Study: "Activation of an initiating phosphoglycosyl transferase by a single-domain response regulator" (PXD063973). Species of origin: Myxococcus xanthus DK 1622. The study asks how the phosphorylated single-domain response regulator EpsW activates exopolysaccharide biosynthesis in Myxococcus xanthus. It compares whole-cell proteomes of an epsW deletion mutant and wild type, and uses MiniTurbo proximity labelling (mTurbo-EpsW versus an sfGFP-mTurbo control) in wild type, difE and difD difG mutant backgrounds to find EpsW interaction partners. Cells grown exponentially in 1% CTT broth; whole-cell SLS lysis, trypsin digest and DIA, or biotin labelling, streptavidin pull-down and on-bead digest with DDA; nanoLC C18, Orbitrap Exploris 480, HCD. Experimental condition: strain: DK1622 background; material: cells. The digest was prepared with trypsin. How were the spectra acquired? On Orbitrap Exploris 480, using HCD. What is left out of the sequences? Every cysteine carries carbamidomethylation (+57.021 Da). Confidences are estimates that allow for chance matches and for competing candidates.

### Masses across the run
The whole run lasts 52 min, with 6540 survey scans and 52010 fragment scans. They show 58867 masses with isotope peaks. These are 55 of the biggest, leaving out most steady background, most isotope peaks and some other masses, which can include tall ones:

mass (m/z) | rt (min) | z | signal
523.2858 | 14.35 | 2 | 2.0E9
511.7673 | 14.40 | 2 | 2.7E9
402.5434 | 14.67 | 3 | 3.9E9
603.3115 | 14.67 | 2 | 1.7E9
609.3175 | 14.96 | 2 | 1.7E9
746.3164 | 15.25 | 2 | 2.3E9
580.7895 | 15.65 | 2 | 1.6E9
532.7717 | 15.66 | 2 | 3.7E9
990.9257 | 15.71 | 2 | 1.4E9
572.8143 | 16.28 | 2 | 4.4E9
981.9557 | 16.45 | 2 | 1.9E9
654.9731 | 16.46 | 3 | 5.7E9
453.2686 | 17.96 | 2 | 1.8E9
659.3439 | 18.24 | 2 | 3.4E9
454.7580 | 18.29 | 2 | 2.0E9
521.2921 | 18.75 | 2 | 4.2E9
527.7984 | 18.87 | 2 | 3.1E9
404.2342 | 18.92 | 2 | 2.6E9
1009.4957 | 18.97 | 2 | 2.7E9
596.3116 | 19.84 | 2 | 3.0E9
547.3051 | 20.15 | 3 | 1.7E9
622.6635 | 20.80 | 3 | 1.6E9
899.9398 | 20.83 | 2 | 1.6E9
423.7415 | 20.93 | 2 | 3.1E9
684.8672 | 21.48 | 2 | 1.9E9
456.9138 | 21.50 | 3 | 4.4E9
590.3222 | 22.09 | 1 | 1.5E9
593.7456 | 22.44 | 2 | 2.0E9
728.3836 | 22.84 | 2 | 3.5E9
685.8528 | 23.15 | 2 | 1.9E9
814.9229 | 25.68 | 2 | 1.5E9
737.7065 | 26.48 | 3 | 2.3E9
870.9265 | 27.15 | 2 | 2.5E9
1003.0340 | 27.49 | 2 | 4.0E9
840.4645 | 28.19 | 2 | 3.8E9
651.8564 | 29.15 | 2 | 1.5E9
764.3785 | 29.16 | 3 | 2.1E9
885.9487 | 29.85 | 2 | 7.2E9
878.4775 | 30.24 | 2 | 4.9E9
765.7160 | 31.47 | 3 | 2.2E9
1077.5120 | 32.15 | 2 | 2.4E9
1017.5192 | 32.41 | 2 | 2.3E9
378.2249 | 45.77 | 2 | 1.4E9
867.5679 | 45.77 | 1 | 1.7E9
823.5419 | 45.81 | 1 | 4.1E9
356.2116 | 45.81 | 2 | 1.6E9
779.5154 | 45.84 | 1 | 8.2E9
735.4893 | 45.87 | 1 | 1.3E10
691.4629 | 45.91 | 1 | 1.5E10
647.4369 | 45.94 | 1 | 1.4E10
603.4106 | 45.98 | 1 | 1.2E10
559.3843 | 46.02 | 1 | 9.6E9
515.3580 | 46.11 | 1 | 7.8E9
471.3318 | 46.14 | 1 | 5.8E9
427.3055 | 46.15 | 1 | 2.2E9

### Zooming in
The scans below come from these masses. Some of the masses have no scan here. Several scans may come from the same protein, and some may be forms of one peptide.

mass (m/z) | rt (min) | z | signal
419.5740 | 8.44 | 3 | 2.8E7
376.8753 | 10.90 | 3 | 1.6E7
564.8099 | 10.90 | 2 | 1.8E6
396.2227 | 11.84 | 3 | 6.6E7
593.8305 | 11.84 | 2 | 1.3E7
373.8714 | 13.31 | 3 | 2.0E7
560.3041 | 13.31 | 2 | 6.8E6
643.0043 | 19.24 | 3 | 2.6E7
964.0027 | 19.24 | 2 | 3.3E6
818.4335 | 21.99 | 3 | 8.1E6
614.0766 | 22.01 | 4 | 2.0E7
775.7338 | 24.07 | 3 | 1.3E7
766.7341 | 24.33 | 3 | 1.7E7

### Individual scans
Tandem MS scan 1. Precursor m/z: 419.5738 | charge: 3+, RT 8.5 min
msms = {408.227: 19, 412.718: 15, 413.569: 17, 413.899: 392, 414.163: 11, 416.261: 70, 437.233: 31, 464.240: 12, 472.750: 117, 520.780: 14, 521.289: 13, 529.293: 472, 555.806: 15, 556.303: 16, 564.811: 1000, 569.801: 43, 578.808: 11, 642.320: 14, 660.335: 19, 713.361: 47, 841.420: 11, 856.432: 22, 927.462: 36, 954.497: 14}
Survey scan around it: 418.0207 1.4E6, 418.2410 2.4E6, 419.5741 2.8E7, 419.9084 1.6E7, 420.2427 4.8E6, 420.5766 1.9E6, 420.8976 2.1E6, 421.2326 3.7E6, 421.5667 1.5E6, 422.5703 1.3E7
Annotated peaks: b8-17^2 = 412.72, parent-18^3 = 413.57, parent-17^3 = 413.90, y3 = 416.26, y7^2 = 437.23, y8-17^2 = 464.24, y8^2 = 472.75, y9-17^2 = 520.78, y9^2 = 529.29, y10-18^2 = 555.81, y10-17^2 = 556.30, y10^2 = 564.81, y5-18 = 642.32, y5 = 660.34, y7-17 = 856.43, y8-17 = 927.46
Top candidate: KALAGREDQLR
Chance of being right: 99%

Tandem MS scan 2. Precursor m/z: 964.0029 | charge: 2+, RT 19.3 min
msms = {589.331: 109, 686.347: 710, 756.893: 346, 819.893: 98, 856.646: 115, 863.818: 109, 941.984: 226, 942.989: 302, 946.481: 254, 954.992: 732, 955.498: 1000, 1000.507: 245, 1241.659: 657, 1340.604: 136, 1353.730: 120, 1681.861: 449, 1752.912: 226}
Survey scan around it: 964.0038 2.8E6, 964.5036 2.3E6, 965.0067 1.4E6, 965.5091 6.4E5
Annotated peaks: b6 = 686.35, y14^2 = 756.89, parent-18^2 = 954.99, parent-17^2 = 955.50, y9 = 1000.51, y12 = 1241.66, b13 = 1353.73, b16 = 1681.86, b17 = 1752.91
Top candidate: LTAERDGLAGQLQQAEAR
Chance of being right: 90%

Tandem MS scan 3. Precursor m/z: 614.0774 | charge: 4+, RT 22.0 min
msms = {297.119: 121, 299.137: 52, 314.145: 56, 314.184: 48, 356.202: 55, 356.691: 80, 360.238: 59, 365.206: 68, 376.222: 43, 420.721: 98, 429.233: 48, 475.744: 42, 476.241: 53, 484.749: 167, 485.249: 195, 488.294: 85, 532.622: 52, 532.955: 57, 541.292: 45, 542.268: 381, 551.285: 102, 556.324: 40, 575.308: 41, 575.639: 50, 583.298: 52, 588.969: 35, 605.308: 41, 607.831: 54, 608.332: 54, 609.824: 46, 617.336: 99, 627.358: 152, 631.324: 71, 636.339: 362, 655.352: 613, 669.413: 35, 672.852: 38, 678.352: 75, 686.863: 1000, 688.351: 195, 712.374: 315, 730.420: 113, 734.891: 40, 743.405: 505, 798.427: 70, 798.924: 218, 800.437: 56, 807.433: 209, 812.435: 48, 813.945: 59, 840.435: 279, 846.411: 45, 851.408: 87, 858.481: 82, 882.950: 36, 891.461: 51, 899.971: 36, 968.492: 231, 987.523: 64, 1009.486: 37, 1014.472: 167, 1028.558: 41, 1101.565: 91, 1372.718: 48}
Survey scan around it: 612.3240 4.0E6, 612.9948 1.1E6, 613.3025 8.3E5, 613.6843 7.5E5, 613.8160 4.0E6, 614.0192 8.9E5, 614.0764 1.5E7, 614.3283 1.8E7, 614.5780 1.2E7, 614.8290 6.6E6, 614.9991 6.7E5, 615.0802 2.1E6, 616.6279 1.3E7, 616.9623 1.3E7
Annotated peaks: internal GQQ = 314.15, b3 = 356.20, b7^2 = 356.69, y3 = 360.24, b8^2 = 420.72, b9-18^2 = 475.74, b9-17^2 = 476.24, b9^2 = 484.75, b4 = 485.25, y4 = 488.29, b10^2 = 541.29, b5 = 542.27, y9^2 = 551.29, b11-17^2 = 583.30, y10^2 = 607.83, y10^2 iso1 = 608.33, parent-17^4 = 609.82, y5 = 617.34, a6 = 627.36, y11^2 = 636.34, b6 = 655.35, y12-17^2 = 678.35, y12^2 = 686.86, b7 = 712.37, y6 = 730.42, y13-17^2 = 734.89, y13^2 = 743.41, y14-18^2 = 798.43, y14-17^2 = 798.92, y14^2 = 807.43, a8 = 812.44, b8 = 840.44, y7 = 858.48, y16-17^2 = 891.46, y16^2 = 899.97, b9 = 968.49, y8 = 987.52, y9 = 1101.57, y12 = 1372.72
Top candidate: RQAEGLGQQITGLNEQLEQGRK
Chance of being right: 99%
Looks chimeric with: IVYYGPGLCGK [z=2] - b3 = 376.22, y6 = 631.32, y8 = 851.41, y9 = 1014.47

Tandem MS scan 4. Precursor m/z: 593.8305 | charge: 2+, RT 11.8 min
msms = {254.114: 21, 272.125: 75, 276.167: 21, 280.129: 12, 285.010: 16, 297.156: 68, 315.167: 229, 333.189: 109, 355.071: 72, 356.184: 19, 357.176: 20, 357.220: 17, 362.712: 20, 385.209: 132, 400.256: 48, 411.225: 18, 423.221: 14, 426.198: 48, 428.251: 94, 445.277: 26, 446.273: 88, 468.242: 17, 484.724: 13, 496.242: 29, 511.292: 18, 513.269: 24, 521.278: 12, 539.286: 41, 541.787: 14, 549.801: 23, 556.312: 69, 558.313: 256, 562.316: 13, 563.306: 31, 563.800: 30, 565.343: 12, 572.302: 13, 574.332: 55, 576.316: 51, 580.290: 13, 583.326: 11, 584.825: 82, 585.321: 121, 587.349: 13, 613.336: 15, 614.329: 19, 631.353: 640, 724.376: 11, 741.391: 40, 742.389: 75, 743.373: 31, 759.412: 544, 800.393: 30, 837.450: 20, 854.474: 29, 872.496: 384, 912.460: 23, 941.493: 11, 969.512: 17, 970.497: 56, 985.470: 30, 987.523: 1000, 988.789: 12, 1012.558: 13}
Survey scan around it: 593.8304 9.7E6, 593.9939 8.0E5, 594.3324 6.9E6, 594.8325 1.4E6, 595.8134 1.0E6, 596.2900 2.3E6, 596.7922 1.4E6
Annotated peaks: b3-18 = 297.16, b3 = 315.17, y3 = 333.19, internal DLQ = 357.18, a4 = 400.26, b4-17 = 411.23, b4 = 428.25, y4 = 446.27, b5-17 = 539.29, y10-17^2 = 549.80, b5 = 556.31, y10^2 = 558.31, y5 = 574.33, parent-18^2 = 584.83, parent-17^2 = 585.32, b6 = 613.34, y6-17 = 614.33, y6 = 631.35, b7 = 741.39, y7-17 = 742.39, y7 = 759.41, b8-17 = 837.45, b8 = 854.47, y8 = 872.50, y9-18 = 969.51, y9-17 = 970.50, y9 = 987.52
Top candidate: AKDLQGQLSAR
Chance of being right: 99%

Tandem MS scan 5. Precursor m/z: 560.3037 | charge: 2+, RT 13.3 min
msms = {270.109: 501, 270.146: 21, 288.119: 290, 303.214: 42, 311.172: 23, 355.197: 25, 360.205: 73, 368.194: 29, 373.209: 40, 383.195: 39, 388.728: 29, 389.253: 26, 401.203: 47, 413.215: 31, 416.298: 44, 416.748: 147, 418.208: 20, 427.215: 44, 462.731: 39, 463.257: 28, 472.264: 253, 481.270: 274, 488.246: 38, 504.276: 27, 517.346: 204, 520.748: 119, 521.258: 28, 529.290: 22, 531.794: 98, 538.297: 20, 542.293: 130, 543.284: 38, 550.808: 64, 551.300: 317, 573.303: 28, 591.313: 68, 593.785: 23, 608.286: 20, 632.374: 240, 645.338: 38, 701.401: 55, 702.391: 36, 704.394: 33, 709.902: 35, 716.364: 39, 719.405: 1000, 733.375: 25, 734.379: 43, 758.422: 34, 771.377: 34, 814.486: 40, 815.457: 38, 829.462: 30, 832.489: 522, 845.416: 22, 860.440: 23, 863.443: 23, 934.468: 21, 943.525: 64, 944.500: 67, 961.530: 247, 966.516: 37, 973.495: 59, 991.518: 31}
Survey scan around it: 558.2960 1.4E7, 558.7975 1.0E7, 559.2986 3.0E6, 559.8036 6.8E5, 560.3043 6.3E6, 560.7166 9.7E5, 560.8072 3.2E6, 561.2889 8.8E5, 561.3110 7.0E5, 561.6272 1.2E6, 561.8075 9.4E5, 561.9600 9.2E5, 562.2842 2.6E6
Annotated peaks: b3-18 = 270.11, b3 = 288.12, y2 = 303.21, y6^2 = 360.21, a4 = 373.21, b4-18 = 383.20, b4 = 401.20, y3 = 416.30, y7^2 = 416.75, y8-18^2 = 472.26, y8^2 = 481.27, y4 = 517.35, y9^2 = 531.79, parent-18^2 = 551.30, y5 = 632.37, y6-18 = 701.40, y6 = 719.41, y7-18 = 814.49, y7-17 = 815.46, y7 = 832.49, y8-18 = 943.53, y8-17 = 944.50, y8 = 961.53, b9 = 973.50
Top candidate: GTELSDTLRK
Chance of being right: 99%

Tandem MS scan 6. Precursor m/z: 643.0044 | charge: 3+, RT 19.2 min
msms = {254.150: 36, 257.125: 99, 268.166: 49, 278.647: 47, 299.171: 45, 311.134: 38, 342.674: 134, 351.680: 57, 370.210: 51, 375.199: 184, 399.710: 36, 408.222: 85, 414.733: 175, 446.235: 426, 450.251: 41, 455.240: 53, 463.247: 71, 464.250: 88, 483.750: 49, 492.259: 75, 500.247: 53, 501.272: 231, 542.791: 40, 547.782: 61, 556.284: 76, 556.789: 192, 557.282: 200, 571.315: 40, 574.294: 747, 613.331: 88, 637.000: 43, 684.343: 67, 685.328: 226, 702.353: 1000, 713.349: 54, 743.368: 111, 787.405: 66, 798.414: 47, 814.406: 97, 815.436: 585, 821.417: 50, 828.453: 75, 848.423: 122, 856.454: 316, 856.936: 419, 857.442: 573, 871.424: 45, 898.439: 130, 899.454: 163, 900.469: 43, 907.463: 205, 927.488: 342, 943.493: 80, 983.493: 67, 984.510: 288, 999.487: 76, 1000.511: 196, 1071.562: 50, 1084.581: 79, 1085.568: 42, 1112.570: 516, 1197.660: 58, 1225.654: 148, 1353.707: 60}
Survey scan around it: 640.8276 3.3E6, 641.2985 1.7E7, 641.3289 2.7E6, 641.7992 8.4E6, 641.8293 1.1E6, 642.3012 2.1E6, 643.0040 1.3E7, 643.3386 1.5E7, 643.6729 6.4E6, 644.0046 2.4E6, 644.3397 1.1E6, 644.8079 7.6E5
Annotated peaks: internal QQ = 257.13, b3-18 = 268.17, y5-18^2 = 278.65, internal GQL = 299.17, y6-18^2 = 342.67, y6^2 = 351.68, internal QLQ = 370.21, y3 = 375.20, y7-17^2 = 399.71, y7^2 = 408.22, y4 = 446.24, b9-18^2 = 455.24, y8-18^2 = 463.25, b9^2 = 464.25, b10-18^2 = 483.75, b11-18^2 = 547.78, y5-18 = 556.28, b11^2 = 556.79, b5 = 571.32, y5 = 574.29, b12^2 = 613.33, parent-18^3 = 637.00, y6-18 = 684.34, y6-17 = 685.33, y6 = 702.35, b7 = 743.37, y7-17 = 798.41, y7 = 815.44, y15^2 = 821.42, a8 = 828.45, y16-17^2 = 848.42, b8 = 856.45, y16^2 = 856.94, y16^2 iso1 = 857.44, y17^2 = 907.46, b9 = 927.49, y8 = 943.49, y9-17 = 983.49, b10 = 984.51, y9 = 1000.51, y10 = 1071.56, a11 = 1084.58, b11 = 1112.57, a12 = 1197.66, b12 = 1225.65, b13 = 1353.71
Top candidate: LTAERDGLAGQLQQAEAR
Chance of being right: 99%

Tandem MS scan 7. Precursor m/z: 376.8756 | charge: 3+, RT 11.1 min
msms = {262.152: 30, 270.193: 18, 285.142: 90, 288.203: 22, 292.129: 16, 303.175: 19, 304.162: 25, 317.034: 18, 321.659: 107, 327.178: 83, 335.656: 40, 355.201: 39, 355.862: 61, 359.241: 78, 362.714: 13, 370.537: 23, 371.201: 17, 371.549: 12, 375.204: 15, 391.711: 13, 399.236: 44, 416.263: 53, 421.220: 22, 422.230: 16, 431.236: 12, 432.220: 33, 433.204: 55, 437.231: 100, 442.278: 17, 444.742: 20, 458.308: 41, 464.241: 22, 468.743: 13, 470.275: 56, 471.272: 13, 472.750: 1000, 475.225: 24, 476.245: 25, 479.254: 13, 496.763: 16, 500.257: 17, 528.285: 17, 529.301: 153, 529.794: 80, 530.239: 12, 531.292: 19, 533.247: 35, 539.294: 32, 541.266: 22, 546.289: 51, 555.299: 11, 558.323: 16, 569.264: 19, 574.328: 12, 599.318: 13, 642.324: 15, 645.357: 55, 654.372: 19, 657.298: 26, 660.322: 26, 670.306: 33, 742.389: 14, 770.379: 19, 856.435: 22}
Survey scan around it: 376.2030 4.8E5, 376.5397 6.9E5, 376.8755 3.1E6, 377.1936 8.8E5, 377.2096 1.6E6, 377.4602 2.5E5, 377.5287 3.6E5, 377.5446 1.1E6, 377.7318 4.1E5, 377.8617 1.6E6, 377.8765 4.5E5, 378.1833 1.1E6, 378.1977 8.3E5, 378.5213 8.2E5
Against scan 1, this peptide measures about 128.09 Da lighter. Recurring here: that scan's y3, y5, y7^2, y8^2 and y9^2.
Annotated peaks: y2-18 = 270.19, y2 = 288.20, y5-18^2 = 321.66, parent-17^3 = 371.20, y3-17 = 399.24, y3 = 416.26, b8^2 = 421.22, y7^2 = 437.23, y8-17^2 = 464.24, b9-18^2 = 468.74, y8^2 = 472.75, y9^2 = 529.30, y4 = 531.29, y5-18 = 642.32, y5 = 660.32, y7-17 = 856.44
Top candidate: ALAGREDQLR
Chance of being right: 98%
Looks chimeric with: FRNDHVALR [z=3] - y3 = 359.24, y4 = 458.31, b4 = 533.25, b5 = 670.31

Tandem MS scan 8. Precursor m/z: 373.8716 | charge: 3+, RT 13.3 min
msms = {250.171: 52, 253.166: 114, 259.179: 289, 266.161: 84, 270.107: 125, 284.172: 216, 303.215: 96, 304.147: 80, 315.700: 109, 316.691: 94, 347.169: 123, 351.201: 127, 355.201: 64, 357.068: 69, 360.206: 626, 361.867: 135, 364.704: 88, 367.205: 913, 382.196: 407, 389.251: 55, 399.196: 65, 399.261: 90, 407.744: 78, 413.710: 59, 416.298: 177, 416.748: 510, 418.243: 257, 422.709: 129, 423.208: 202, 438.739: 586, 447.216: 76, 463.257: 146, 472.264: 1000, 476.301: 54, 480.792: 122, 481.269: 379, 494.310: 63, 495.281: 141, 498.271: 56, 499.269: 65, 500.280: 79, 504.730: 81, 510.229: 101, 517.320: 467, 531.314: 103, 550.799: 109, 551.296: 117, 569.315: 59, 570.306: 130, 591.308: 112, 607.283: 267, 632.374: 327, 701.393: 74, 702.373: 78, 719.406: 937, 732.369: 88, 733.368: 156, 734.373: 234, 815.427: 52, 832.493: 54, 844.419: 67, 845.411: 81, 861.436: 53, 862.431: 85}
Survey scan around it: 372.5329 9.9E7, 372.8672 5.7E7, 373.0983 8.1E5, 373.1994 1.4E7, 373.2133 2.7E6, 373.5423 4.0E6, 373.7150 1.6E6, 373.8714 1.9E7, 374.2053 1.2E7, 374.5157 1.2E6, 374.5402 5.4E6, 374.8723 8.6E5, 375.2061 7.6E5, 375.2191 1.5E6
Same neutral mass as scan 5, at another charge and at about the same time. Recurring here: that scan's y2, y3, y5, y6, y6^2, y7, y7^2 and y8^2.
Annotated peaks: y4-18^2 = 250.17, y4^2 = 259.18, b3-18 = 270.11, y2 = 303.22, y5^2 = 316.69, y6-18^2 = 351.20, y6^2 = 360.21, y7-18^2 = 407.74, y3 = 416.30, y7^2 = 416.75, y8-18^2 = 472.26, y8^2 = 481.27, y5 = 632.37, y6-18 = 701.39, y6-17 = 702.37, y6 = 719.41, y7 = 832.49
Top candidate: GTELSDTLRK
Chance of being right: 99%

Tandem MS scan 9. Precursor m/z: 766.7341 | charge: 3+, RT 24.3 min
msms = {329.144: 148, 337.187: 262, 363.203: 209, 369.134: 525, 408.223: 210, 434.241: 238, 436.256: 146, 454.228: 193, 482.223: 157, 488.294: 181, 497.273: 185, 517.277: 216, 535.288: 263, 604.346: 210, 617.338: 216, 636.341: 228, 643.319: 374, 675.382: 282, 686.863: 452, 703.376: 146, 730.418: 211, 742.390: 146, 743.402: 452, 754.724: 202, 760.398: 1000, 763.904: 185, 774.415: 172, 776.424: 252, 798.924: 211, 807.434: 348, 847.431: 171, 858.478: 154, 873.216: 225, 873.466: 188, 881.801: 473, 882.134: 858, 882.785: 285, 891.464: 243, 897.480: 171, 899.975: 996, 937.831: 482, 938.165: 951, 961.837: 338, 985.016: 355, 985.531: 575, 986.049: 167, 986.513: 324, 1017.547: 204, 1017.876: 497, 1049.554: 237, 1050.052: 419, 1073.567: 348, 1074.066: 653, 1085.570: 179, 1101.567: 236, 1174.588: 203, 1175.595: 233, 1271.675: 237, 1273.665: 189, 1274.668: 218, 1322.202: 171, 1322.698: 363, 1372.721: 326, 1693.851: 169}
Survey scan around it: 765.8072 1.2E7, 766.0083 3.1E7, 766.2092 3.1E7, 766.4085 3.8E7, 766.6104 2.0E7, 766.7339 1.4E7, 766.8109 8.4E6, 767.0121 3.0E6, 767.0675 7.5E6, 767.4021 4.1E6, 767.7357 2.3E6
Annotated peaks: b3 = 329.14, b4-17 = 369.13, b5-17 = 482.22, y4 = 488.29, y5 = 617.34, y11^2 = 636.34, y12^2 = 686.86, y6 = 730.42, y13^2 = 743.40, parent-18^3 = 760.40, y14-17^2 = 798.92, y14^2 = 807.43, y7 = 858.48, y16-17^2 = 891.46, y16^2 = 899.98, y18^2 = 985.02, y19^2 = 1049.55, y19^2 iso1 = 1050.05, y9 = 1101.57, y11 = 1271.68, y12 = 1372.72
Top candidate: QAEGLGQQITGLNEQLEQGRK via the M+1 peak
Chance of being right: 99%

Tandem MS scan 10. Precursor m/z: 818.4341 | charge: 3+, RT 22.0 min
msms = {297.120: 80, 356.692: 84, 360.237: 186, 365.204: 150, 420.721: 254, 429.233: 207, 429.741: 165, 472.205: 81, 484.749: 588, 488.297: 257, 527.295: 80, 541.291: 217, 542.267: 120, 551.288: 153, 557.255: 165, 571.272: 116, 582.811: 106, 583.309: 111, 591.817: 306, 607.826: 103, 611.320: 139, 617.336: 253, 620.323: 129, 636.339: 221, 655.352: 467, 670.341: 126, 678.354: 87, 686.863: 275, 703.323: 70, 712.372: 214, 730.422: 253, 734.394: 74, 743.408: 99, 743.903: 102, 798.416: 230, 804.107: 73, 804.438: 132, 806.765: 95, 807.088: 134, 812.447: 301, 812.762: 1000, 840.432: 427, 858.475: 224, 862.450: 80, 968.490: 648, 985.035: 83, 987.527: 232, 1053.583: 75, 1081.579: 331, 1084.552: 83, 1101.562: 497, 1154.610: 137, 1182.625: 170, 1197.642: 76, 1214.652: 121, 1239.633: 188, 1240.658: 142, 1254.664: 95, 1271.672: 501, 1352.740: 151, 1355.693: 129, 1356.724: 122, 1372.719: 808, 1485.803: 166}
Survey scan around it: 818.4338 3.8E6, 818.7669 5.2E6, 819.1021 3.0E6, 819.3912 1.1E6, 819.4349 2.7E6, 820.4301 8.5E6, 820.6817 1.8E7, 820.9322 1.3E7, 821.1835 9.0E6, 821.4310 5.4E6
Same neutral mass as scan 3, at another charge and at about the same time. Recurring here: scan 3's y8, y9, y9^2, y10^2, y11^2, y12, y12^2 and y13^2.
Annotated peaks: b7^2 = 356.69, y3 = 360.24, b8^2 = 420.72, y7^2 = 429.74, b9^2 = 484.75, y4 = 488.30, b10^2 = 541.29, b5 = 542.27, y9^2 = 551.29, b11-18^2 = 582.81, b11-17^2 = 583.31, b11^2 = 591.82, y10^2 = 607.83, b12-18^2 = 611.32, y5 = 617.34, b12^2 = 620.32, y11^2 = 636.34, b6 = 655.35, y12-17^2 = 678.35, y12^2 = 686.86, b7 = 712.37, y6 = 730.42, y13-18^2 = 734.39, y13^2 = 743.41, y13^2 iso1 = 743.90, b15^2 = 798.42, parent-17^3 = 812.76, b8 = 840.43, y7 = 858.48, b16^2 = 862.45, b9 = 968.49, y18^2 = 985.04, y8 = 987.53, a10 = 1053.58, b10 = 1081.58, y9-17 = 1084.55, y9 = 1101.56, b11 = 1182.63, y10-17 = 1197.64, y10 = 1214.65, b12 = 1239.63, y11-17 = 1254.66, y11 = 1271.67, b13 = 1352.74, y12-17 = 1355.69, y12 = 1372.72, y13 = 1485.80
Top candidate: RQAEGLGQQITGLNEQLEQGRK
Chance of being right: 99%

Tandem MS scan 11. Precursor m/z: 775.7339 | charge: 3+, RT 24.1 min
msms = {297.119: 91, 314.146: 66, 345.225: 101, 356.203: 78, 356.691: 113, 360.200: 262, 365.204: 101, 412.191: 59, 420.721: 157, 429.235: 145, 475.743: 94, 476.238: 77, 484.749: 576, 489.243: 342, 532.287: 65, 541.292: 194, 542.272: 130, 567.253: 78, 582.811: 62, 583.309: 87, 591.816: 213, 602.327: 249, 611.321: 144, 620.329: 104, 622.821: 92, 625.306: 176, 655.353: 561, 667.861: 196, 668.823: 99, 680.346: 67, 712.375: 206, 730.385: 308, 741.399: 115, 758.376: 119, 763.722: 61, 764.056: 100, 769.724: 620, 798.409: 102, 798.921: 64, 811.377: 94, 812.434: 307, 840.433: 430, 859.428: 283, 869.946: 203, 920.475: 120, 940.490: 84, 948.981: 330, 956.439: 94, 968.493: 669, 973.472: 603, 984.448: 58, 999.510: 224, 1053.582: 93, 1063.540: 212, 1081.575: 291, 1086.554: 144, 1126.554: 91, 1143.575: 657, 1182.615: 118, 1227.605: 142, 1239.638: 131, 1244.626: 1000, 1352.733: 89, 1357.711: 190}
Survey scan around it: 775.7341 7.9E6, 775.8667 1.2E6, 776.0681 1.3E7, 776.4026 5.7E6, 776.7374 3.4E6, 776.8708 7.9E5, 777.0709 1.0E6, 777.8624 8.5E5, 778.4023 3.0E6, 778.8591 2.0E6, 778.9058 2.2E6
Against scan 10, the neutral mass is about 128.10 Da lighter. The peaks in common include scan 10's b10, b10^2, b11, b11^2, b12, b12^2, b13 and b15^2. Shifted by that mass: scan 10's y4 to 360.20 (y3 here), y5 to 489.24 (y4 here), y6 to 602.33 (y5 here), y7 to 730.39 (y6 here), y8 to 859.43 (y7 here).
Annotated peaks: internal GQQ = 314.15, b3 = 356.20, b7^2 = 356.69, y3 = 360.20, b8^2 = 420.72, b9-18^2 = 475.74, b9-17^2 = 476.24, b9^2 = 484.75, y4 = 489.24, b10-18^2 = 532.29, b10^2 = 541.29, b5 = 542.27, b11-18^2 = 582.81, b11-18^2 iso1 = 583.31, b11^2 = 591.82, y5 = 602.33, b12-18^2 = 611.32, b12^2 = 620.33, y11^2 = 622.82, b6 = 655.35, b13-18^2 = 667.86, b7 = 712.38, y6 = 730.39, b15^2 = 798.41, a8 = 812.43, b8 = 840.43, y7 = 859.43, y8-17 = 956.44, b9 = 968.49, y8 = 973.47, a10 = 1053.58, b10 = 1081.58, y9 = 1086.55, y10-17 = 1126.55, y10 = 1143.58, b11 = 1182.62, y11-17 = 1227.61, b12 = 1239.64, y11 = 1244.63, b13 = 1352.73, y12 = 1357.71
Top candidate: RQAEGLGQQITGLNEQLEQGR
Chance of being right: 99%

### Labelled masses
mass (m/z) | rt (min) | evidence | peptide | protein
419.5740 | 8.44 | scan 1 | KALAGREDQLR | aglZ
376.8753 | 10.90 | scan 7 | ALAGREDQLR | aglZ
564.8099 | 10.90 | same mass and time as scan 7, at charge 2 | ALAGREDQLR | aglZ
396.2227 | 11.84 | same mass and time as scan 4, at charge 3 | AKDLQGQLSAR | aglZ
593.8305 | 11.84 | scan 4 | AKDLQGQLSAR | aglZ
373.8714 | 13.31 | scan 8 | GTELSDTLRK | aglZ
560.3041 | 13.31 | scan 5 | GTELSDTLRK | aglZ
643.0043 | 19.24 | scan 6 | LTAERDGLAGQLQQAEAR | aglZ
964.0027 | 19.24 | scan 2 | LTAERDGLAGQLQQAEAR | aglZ
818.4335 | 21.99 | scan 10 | RQAEGLGQQITGLNEQLEQGRK | aglZ
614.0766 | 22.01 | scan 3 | RQAEGLGQQITGLNEQLEQGRK | aglZ
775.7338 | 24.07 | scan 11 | RQAEGLGQQITGLNEQLEQGR | aglZ
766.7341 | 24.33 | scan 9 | QAEGLGQQITGLNEQLEQGRK via the M+1 peak | aglZ

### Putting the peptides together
- Scans 1, 2, 3, 4, 5, 6, 7, 8, 9, 10 and 11: 8 peptides of Adventurous-gliding motility protein Z (aglZ, Q1D823). These scans cover residues 1012-1021, 1063-1094, 1103-1120 and 1171-1181 of its 1395 residues.